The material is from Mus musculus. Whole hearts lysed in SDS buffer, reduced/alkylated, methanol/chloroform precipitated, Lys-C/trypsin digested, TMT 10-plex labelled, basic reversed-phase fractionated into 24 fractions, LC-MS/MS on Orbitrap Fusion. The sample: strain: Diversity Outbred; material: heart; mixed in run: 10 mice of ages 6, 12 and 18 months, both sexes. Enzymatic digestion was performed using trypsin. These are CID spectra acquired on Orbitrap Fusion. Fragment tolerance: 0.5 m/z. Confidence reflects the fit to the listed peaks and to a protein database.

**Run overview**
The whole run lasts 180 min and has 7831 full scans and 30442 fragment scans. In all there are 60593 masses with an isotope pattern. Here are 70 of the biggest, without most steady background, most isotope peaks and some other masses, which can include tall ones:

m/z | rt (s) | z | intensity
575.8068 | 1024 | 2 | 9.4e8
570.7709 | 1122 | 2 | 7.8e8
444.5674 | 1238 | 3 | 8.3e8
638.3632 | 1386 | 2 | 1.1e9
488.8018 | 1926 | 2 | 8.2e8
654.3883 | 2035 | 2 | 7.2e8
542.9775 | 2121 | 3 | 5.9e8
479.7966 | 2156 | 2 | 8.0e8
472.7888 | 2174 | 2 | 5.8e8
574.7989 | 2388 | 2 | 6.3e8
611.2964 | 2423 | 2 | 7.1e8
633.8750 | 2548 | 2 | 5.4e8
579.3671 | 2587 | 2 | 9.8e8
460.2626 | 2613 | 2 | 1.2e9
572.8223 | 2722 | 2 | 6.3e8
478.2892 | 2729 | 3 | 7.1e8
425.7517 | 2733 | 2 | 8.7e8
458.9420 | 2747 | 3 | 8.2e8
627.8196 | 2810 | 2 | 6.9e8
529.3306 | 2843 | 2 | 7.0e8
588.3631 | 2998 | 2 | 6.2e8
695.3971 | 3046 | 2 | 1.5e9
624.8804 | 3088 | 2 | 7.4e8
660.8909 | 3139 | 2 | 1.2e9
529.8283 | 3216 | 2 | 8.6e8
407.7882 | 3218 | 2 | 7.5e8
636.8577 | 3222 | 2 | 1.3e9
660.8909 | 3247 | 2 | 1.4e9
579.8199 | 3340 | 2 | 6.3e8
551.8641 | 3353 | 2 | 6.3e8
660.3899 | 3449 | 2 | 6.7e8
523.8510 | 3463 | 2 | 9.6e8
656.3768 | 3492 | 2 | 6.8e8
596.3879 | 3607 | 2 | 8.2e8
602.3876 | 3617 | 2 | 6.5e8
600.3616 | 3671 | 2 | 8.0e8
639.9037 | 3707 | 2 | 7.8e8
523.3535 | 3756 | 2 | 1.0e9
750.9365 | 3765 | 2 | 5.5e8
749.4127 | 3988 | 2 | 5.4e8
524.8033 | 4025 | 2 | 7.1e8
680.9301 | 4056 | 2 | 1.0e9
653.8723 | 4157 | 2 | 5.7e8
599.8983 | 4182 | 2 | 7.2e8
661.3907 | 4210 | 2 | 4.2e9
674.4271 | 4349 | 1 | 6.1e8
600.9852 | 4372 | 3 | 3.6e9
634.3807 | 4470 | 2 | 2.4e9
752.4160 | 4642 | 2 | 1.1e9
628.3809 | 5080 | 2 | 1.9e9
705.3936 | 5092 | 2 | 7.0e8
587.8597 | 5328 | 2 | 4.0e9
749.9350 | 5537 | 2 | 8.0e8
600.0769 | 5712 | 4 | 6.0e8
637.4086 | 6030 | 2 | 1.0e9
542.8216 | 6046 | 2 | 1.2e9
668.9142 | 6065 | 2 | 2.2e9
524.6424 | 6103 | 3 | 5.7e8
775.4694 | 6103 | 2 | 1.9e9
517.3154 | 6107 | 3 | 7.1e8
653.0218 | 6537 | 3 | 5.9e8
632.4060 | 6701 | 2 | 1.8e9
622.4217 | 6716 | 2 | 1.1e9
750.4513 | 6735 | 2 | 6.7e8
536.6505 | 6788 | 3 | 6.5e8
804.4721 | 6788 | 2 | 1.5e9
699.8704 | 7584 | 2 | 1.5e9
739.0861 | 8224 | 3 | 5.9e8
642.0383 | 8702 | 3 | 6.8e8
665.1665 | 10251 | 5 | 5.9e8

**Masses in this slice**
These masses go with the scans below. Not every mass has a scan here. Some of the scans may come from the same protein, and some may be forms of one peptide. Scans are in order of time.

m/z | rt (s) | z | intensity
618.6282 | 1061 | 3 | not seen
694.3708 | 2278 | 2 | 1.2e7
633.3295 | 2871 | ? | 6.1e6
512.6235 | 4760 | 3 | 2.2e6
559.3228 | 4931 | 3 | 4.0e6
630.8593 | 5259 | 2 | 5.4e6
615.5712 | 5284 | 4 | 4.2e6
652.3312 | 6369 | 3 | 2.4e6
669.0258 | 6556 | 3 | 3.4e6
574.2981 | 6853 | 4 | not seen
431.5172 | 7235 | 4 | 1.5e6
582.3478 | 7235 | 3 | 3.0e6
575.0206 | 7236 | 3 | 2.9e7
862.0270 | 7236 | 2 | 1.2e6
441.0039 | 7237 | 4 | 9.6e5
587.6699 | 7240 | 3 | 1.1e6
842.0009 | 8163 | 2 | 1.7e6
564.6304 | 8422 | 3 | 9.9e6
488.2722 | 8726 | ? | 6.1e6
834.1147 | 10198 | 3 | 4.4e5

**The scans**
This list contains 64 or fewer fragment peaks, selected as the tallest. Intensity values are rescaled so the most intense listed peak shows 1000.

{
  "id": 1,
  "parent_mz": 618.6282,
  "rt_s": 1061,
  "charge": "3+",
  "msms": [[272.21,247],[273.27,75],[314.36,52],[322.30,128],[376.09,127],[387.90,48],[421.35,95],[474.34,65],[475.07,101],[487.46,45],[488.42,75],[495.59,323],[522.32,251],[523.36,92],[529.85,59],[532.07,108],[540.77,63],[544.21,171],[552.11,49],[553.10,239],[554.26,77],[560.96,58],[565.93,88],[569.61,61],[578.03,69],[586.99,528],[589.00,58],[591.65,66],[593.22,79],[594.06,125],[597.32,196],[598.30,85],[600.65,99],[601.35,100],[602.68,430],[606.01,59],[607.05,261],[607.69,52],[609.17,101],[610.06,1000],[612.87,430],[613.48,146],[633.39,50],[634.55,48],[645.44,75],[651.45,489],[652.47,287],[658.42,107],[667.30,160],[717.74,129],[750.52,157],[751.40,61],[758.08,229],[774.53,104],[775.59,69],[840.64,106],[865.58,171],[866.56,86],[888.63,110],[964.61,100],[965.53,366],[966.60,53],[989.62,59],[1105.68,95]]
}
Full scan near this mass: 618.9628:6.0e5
Assignment: (tmt)-QASEENTDVETVM(ox)R - 99%
Protein: Supervillin (Svil, Q8K4L3)
Fragment annotation: {"y2": 322.30, "y6++": 376.09, "y3": 421.35, "a3": 488.42, "b7++": 495.59, "y4": 522.32, "y4 isotope": 523.36, "b8++": 553.10, "b9++": 602.68, "parent-H2O+++": 612.87, "y5-H2O": 633.39, "b4": 645.44, "y5": 651.45, "b11++": 717.74, "y6": 750.52, "y6 isotope": 751.40, "b12-H2O++": 758.08, "b5": 774.53, "b13++": 840.64, "y7": 865.58, "y7 isotope": 866.56, "b6": 888.63, "b7": 989.62}

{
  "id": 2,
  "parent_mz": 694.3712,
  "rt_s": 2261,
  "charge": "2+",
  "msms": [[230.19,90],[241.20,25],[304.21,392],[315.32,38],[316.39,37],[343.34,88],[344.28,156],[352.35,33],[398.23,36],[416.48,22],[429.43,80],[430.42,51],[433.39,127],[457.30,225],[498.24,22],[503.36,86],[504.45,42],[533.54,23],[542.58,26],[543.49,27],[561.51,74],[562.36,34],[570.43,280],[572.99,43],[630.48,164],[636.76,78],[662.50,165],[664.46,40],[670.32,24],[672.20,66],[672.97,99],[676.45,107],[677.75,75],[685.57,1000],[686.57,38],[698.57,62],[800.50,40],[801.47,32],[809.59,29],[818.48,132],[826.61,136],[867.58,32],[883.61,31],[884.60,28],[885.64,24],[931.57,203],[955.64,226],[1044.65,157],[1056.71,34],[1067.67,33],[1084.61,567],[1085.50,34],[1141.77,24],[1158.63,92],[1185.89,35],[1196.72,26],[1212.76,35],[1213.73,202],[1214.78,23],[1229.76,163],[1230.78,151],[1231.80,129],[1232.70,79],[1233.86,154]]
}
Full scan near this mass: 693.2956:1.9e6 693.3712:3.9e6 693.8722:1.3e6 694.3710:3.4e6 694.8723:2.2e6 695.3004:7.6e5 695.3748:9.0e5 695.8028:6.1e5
Assignment: (tmt)-NLLQQEEER - 99%
Protein: Microtubule-associated protein (Map4, A0A0G2JFH2)
Fragment annotation: {"y2": 304.21, "b1": 344.28, "a2": 429.43, "y3": 433.39, "b2": 457.30, "a3": 542.58, "b3": 570.43, "parent-H2O++": 685.57, "b4": 698.57, "y6-H2O": 800.50, "b5-NH3": 809.59, "y6": 818.48, "b5": 826.61, "y7": 931.57, "b6": 955.64, "y8": 1044.65, "a7": 1056.71, "b7-NH3": 1067.67, "b7": 1084.61, "b7 isotope": 1085.50, "b8-NH3": 1196.72, "b8": 1213.73, "b8 isotope": 1214.78}

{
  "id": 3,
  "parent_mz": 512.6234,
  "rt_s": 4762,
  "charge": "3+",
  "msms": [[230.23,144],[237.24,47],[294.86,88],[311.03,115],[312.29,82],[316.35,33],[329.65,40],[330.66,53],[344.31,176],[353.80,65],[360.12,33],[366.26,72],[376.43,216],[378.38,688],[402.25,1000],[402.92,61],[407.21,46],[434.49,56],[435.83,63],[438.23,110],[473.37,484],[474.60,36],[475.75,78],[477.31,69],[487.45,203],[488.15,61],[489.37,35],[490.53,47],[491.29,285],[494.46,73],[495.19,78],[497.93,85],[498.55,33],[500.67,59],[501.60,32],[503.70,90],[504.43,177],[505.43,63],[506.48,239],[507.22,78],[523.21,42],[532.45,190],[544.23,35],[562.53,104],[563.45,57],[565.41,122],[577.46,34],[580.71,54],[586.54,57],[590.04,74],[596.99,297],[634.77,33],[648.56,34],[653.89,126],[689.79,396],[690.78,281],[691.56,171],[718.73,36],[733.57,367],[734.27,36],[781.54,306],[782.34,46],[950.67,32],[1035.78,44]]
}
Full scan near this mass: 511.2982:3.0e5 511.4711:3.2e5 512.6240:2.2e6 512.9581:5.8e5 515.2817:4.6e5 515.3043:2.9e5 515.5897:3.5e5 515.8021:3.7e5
Assignment: (tmt)-NPPQDFLPK(tmt) plus a sodium ion in place of a proton (+21.982 Da), site not determined - 90%
Protein: MICOS complex subunit Mic27 (Apool, Q78IK4)
Fragment annotation: {"a1": 316.35, "b1": 344.31, "y1": 376.43, "b5++": 402.25, "y5++": 435.83, "y2": 473.37, "b7++": 532.45, "y3": 586.54, "y8++": 596.99, "y4": 733.57, "b6": 950.67}

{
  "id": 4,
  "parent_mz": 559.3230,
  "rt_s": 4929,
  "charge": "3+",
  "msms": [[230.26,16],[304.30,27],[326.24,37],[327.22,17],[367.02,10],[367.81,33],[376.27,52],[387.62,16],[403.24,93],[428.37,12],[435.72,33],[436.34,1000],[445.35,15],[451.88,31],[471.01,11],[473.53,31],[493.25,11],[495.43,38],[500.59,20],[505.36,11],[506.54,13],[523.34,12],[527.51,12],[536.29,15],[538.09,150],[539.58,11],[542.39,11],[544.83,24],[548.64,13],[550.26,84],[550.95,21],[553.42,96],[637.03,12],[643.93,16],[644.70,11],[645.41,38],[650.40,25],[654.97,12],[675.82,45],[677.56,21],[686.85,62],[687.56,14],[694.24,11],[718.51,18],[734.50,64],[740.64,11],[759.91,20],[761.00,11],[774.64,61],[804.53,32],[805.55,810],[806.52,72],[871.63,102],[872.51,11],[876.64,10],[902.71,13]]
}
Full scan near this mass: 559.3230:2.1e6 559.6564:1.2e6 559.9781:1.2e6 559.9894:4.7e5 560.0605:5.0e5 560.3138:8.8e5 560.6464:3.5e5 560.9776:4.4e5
Assignment: (tmt)-FASAAGAPPPGFK(tmt) - 99%
Protein: Store-operated calcium entry-associated regulatory factor (Saraf, Q8R3Q0)
Fragment annotation: {"b6++": 367.81, "y1": 376.27, "b7++": 403.24, "y6++": 436.34, "b8++": 451.88, "parent-H2O+++": 553.42, "y12++": 650.40, "b6": 734.50, "y5": 774.64, "b7": 805.55, "b7 isotope": 806.52, "y6": 871.63, "y6 isotope": 872.51}

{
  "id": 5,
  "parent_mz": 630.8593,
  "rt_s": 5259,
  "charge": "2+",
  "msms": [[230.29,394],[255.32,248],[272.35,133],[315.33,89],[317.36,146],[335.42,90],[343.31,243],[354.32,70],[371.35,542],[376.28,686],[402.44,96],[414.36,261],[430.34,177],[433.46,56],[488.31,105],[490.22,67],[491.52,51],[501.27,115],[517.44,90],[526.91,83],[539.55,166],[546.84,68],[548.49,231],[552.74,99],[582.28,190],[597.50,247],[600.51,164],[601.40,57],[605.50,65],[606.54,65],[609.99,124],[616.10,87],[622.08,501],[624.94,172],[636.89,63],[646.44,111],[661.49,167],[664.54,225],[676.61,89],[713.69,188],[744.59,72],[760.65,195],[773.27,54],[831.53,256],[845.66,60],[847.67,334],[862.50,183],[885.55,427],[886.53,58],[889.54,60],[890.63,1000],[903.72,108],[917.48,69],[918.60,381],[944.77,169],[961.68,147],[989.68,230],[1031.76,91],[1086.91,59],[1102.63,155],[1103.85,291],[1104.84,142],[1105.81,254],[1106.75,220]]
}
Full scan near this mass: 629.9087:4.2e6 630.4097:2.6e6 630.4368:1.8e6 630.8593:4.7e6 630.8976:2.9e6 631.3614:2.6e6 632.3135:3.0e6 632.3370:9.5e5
Assignment: (tmt)-SISFPEVPR - 99%
Protein: Supervillin (Svil, Q8K4L3)
Fragment annotation: {"y2": 272.35, "b1": 317.36, "y3-NH3": 354.32, "y3": 371.35, "a2": 402.44, "b2": 430.34, "b3": 517.44, "y5": 597.50, "parent-H2O++": 622.08, "b4-H2O": 646.44, "b4": 664.54, "y6": 744.59, "y7": 831.53, "b6": 890.63, "y8": 944.77, "a7": 961.68, "b7": 989.68, "b8": 1086.91}

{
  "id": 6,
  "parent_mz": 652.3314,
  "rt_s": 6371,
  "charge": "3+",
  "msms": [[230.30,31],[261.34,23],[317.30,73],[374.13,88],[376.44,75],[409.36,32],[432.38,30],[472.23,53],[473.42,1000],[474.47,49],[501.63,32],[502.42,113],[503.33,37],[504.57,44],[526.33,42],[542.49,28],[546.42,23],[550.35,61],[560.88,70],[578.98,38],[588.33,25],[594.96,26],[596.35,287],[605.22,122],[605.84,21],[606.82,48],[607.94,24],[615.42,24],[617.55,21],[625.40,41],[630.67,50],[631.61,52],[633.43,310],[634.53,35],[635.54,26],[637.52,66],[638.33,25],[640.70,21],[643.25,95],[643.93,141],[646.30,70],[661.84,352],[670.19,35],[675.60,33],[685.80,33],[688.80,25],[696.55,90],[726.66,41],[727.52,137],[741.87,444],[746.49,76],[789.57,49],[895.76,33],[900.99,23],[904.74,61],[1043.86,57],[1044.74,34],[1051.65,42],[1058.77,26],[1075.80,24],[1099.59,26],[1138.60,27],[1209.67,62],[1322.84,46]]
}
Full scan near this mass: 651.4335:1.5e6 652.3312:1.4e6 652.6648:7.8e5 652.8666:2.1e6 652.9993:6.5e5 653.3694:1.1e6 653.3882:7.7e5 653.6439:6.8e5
Assignment: (tmt)-DDSELDFSALC(cam)PK(tmt) - 99%
Protein: Reticulophagy regulator 1 (Retreg1, Q8VE91)
Fragment annotation: {"y4++": 374.13, "y1": 376.44, "a2": 432.38, "y2": 473.42, "y2 isotope": 474.47, "b9-H2O++": 596.35, "b9++": 605.22, "y3-H2O": 615.42, "y3": 633.43, "y3 isotope": 634.53, "y9++": 640.70, "b10++": 661.84, "b11++": 741.87, "y4": 746.49, "b5": 789.57, "b8": 1138.60, "b9": 1209.67, "b10": 1322.84}

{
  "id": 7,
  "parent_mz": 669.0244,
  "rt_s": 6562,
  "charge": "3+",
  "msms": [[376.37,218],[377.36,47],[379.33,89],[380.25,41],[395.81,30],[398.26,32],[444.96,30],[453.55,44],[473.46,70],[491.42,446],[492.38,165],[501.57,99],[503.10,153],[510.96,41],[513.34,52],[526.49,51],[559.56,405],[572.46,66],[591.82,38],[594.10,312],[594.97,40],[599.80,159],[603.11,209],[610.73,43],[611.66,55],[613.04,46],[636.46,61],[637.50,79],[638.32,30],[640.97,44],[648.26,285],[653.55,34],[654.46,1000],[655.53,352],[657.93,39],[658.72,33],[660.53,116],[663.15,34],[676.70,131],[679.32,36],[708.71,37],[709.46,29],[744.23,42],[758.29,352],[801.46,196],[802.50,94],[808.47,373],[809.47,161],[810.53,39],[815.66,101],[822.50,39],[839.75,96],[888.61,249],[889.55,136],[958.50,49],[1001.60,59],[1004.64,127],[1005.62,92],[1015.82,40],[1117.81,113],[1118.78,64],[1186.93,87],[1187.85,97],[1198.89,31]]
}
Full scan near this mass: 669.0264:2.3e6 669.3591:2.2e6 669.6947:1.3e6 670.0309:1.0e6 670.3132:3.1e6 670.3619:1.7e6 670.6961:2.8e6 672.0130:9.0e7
Assignment: (tmt)-YNATEPVISFYDK(tmt) - 99%
Protein: Adenylate kinase isoenzyme 1 (Ak1, Q9R0Y5)
Fragment annotation: {"y1": 376.37, "y1 isotope": 377.36, "y2-H2O": 473.46, "y2": 491.42, "y2 isotope": 492.38, "y6++": 501.57, "b7++": 503.10, "b8++": 559.56, "b9-H2O++": 594.10, "y8++": 599.80, "b9++": 603.11, "y3-H2O": 636.46, "y3-NH3": 637.50, "y3-NH3 isotope": 638.32, "y3": 654.46, "y3 isotope": 655.53, "b10++": 676.70, "b11++": 758.29, "y4": 801.46, "y4 isotope": 802.50, "b5": 808.47, "b5 isotope": 809.47, "b12++": 815.66, "y5": 888.61, "y5 isotope": 889.55, "y6": 1001.60, "b7": 1004.64, "b7 isotope": 1005.62, "b8": 1117.81, "b8 isotope": 1118.78}

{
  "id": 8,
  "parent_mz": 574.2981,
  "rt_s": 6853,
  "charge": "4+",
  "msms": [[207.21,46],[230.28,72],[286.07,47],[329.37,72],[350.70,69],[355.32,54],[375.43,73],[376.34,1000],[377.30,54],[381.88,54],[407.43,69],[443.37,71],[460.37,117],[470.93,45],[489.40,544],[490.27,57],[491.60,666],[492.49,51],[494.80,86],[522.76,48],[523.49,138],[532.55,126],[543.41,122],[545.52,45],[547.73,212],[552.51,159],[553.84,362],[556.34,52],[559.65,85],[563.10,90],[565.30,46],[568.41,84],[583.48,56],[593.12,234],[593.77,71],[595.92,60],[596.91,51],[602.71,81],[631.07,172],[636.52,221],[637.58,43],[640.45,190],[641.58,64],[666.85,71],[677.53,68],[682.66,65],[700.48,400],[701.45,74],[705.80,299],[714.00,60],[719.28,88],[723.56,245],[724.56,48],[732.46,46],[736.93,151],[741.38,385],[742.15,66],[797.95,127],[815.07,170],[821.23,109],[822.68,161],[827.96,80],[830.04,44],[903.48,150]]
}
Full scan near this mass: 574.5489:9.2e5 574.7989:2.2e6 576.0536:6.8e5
Assignment: (tmt)-VNQELAGYTGGDVSFIK(tmt) + a calcium ion in place of two protons (+37.947 Da) (site open) - 90%
Protein: Sorting and assembly machinery component 50 homolog (Samm50, Q8BGH2)
Fragment annotation: {"b1": 329.37, "y1": 376.34, "y1 isotope": 377.30, "b2": 443.37, "y2": 489.40, "y2 isotope": 490.27, "a3": 543.41, "y8++": 545.52, "y9++": 595.92, "y3": 636.52, "y3 isotope": 637.58, "y10++": 677.53, "b4": 700.48, "b4 isotope": 701.45, "y11++": 705.80, "y4": 723.56, "y4 isotope": 724.56, "b12++": 736.93, "y12++": 741.38, "y13++": 797.95, "y5": 822.68, "b14++": 830.04, "b15++": 903.48}

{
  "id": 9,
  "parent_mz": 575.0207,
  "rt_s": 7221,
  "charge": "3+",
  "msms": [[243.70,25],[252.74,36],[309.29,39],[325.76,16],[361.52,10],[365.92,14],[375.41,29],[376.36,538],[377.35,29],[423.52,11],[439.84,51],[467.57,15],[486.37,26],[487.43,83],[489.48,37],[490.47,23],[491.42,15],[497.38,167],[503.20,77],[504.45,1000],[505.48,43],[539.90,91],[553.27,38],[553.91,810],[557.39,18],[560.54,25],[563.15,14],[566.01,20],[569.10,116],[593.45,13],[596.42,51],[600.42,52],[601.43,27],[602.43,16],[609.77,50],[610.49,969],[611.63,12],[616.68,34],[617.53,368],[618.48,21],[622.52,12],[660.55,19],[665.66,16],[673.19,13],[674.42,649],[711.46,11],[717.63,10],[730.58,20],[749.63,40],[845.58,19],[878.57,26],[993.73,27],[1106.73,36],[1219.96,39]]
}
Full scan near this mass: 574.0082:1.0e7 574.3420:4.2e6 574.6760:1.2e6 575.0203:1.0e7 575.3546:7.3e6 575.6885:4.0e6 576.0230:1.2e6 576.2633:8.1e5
Assignment: (tmt)-HLLGVEDLLQK(tmt) - 99%
Protein: Spectrin beta chain, non-erythrocytic 1 (Sptbn1, Q62261)
Fragment annotation: {"y2++": 252.74, "y3++": 309.29, "b5++": 375.41, "y1": 376.36, "y1 isotope": 377.35, "b6++": 439.84, "y2-H2O": 486.37, "y2-NH3": 487.43, "b7++": 497.38, "y2": 504.45, "y2 isotope": 505.48, "b8++": 553.91, "parent-H2O+++": 569.10, "b3": 593.45, "y3-NH3": 600.42, "b9++": 610.49, "y3": 617.53, "y3 isotope": 618.48, "b10++": 674.42, "b5": 749.63, "b6": 878.57, "b7": 993.73, "b8": 1106.73, "b9": 1219.96}

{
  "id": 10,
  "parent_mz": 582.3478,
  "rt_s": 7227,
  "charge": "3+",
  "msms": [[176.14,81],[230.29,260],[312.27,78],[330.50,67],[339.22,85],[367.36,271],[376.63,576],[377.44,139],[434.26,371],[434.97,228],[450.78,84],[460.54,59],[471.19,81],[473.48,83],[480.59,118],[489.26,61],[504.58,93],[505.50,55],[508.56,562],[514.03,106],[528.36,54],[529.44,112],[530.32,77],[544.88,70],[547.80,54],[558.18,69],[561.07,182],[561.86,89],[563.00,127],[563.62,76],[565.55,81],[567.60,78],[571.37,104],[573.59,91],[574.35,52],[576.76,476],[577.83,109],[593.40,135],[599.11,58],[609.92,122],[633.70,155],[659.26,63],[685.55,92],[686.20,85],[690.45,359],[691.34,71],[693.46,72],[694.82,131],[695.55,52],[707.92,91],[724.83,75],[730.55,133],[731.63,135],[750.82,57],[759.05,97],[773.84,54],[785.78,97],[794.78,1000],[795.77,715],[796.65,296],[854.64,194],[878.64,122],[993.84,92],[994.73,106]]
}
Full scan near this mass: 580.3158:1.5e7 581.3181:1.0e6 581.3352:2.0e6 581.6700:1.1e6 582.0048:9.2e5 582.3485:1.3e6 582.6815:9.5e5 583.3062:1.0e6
Compared with scan 9, the neutral mass is about 21.98 Da heavier. The peaks in common include scan 9's b3, b6, y1 and y2. Shifted by that mass, divided by the ion's charge: that scan's b7++ to 508.56, b10++ to 685.55.
Assignment: (tmt)-HLLGVEDLLQK(tmt) and a sodium ion in place of a proton (+21.982 Da), position not fixed by the fragments - 90%
Protein: Spectrin beta chain, non-erythrocytic 1 (Sptbn1, Q62261)
Fragment annotation: {"a1": 339.22, "b1": 367.36, "y1": 376.63, "y1 isotope": 377.44, "y5++": 434.26, "b2": 480.59, "y2": 504.58, "b7++": 508.56, "b3": 593.40, "y9++": 633.70, "b10++": 685.55, "y4": 730.55, "b5-H2O": 731.63, "b6": 878.64}

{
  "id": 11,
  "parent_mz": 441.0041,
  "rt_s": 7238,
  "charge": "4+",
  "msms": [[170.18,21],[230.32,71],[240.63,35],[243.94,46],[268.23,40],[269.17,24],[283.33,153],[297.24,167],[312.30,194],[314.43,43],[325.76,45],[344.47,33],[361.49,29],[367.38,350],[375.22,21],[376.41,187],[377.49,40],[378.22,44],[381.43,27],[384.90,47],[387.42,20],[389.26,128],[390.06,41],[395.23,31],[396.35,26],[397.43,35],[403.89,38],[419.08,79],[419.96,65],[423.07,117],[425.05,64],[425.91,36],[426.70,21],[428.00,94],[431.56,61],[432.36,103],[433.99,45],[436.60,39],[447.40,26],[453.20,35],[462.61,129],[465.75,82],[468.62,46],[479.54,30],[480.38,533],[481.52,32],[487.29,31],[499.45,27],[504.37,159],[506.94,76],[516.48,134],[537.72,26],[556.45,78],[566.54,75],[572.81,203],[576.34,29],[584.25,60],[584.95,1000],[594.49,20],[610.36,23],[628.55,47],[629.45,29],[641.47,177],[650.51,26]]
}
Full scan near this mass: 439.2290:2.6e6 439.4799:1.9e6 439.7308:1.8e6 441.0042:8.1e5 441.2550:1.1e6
Relative to scan 9, the neutral mass is about 37.95 Da heavier. Shared peaks include that scan's y1 and y2. Moved by the same mass, divided by the ion's charge: scan 9's b7++ to 516.48, b8++ to 572.81.
Assignment: (tmt)-HLLGVEDLLQK(tmt) + a calcium ion in place of two protons (+37.947 Da) (site open) - 90%
Protein: Spectrin beta chain, non-erythrocytic 1 (Sptbn1, Q62261)
Fragment annotation: {"b3++": 297.24, "b1": 367.38, "y1": 376.41, "y1 isotope": 377.49, "b2": 480.38, "b2 isotope": 481.52, "y2": 504.37, "b7++": 516.48, "b8++": 572.81, "y8++": 584.95, "y9++": 641.47, "b4": 650.51}

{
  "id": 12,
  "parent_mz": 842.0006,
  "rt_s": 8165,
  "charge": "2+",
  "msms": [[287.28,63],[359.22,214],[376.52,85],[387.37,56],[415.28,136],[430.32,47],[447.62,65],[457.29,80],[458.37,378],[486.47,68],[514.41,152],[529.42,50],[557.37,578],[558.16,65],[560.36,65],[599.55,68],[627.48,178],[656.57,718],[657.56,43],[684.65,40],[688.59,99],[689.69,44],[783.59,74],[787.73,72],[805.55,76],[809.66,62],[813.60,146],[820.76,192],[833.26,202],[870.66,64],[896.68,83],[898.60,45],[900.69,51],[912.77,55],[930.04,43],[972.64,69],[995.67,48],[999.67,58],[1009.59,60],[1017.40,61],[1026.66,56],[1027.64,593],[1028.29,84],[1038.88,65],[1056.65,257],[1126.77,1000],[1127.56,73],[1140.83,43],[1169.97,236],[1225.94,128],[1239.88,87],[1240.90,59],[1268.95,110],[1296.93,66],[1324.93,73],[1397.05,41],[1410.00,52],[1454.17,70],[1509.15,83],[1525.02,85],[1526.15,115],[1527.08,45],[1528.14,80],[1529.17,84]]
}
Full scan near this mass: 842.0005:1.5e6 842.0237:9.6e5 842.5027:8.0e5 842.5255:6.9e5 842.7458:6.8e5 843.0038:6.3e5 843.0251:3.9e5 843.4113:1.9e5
Assignment: (tmt)-GQVLGEVDLVGIVR - 98%
Protein: Surfeit locus protein 1 (Surf1, P09925)
Fragment annotation: {"b1": 287.28, "b2": 415.28, "a3": 486.47, "b3": 514.41, "a4": 599.55, "b4": 627.48, "y6": 656.57, "y6 isotope": 657.56, "b5": 684.65, "b6": 813.60, "parent-H2O++": 833.26, "y8": 870.66, "b7": 912.77, "b8-H2O": 1009.59, "b8": 1027.64, "y10": 1056.65, "b9": 1140.83, "y11": 1169.97, "b10": 1239.88, "b10 isotope": 1240.90, "y12": 1268.95, "b11": 1296.93, "y13": 1397.05, "b12": 1410.00, "b13": 1509.15}

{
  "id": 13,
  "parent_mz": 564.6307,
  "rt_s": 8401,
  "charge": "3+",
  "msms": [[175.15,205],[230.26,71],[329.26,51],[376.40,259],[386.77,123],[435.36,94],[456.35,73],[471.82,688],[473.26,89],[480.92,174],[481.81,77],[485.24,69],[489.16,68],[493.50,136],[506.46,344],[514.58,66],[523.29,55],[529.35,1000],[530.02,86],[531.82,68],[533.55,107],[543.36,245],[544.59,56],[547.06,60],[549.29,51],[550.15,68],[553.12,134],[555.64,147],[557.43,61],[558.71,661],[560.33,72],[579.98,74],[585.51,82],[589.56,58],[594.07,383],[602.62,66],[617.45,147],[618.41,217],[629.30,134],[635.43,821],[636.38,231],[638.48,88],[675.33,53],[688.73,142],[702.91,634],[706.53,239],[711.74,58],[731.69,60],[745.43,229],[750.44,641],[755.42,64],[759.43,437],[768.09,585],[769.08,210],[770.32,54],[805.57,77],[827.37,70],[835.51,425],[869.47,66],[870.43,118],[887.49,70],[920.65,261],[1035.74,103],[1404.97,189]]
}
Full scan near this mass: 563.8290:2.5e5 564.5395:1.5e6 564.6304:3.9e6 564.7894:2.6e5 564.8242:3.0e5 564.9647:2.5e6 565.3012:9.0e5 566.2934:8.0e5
Assignment: no confident match

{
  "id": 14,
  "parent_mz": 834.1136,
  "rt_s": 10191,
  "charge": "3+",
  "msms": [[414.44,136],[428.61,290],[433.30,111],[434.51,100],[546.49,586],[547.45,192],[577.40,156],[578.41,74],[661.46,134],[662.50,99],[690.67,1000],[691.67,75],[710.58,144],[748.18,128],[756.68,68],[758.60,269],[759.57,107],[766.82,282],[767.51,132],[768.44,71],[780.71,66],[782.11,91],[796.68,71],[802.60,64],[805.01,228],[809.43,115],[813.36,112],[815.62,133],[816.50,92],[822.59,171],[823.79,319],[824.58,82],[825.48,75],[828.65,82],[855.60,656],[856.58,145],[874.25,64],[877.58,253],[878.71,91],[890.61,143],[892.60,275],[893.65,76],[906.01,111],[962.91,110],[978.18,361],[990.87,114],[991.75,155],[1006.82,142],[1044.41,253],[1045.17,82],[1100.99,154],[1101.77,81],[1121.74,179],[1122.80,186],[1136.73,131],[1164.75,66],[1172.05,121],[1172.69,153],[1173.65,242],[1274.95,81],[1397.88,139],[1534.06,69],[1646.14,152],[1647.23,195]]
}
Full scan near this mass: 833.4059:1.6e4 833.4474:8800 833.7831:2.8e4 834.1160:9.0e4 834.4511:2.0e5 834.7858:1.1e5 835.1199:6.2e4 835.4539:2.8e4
Assignment: no confident match

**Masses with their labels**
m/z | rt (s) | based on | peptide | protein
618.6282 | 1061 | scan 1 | (tmt)-QASEENTDVETVM(ox)R | Svil
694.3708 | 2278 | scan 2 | (tmt)-NLLQQEEER | Map4
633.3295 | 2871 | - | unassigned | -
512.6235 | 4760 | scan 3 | (tmt)-NPPQDFLPK(tmt) plus a sodium ion in place of a proton (+21.982 Da), site not determined | Apool
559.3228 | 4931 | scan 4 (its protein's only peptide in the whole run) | (tmt)-FASAAGAPPPGFK(tmt) | Saraf (rests on one peptide)
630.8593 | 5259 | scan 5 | (tmt)-SISFPEVPR | Svil
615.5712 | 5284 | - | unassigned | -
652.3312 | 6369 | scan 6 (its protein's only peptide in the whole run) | (tmt)-DDSELDFSALC(cam)PK(tmt) | Retreg1 (rests on one peptide)
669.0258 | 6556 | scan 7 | (tmt)-YNATEPVISFYDK(tmt) | Ak1
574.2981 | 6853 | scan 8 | (tmt)-VNQELAGYTGGDVSFIK(tmt) with a calcium ion in place of two protons (+37.947 Da); the site is not settled | Samm50
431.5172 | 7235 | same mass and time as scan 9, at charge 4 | (tmt)-HLLGVEDLLQK(tmt) | Sptbn1
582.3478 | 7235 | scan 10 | (tmt)-HLLGVEDLLQK(tmt) plus a sodium ion in place of a proton (+21.982 Da), site not determined | Sptbn1
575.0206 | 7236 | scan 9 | (tmt)-HLLGVEDLLQK(tmt) | Sptbn1
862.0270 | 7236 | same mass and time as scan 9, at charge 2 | (tmt)-HLLGVEDLLQK(tmt) | Sptbn1
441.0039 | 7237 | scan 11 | (tmt)-HLLGVEDLLQK(tmt) and a calcium ion in place of two protons (+37.947 Da), position not fixed by the fragments | Sptbn1
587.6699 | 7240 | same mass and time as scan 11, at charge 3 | (tmt)-HLLGVEDLLQK(tmt), carrying a calcium ion in place of two protons (+37.947 Da) at an undetermined site | Sptbn1
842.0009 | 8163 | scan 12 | (tmt)-GQVLGEVDLVGIVR | Surf1
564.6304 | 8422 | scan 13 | unassigned | -
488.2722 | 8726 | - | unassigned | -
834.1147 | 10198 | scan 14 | unassigned | -

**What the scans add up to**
- Scans 1 and 5: 2 peptides of Supervillin (Svil, Q8K4L3). These scans cover residues 218-226 and 995-1008 of its 2170 residues.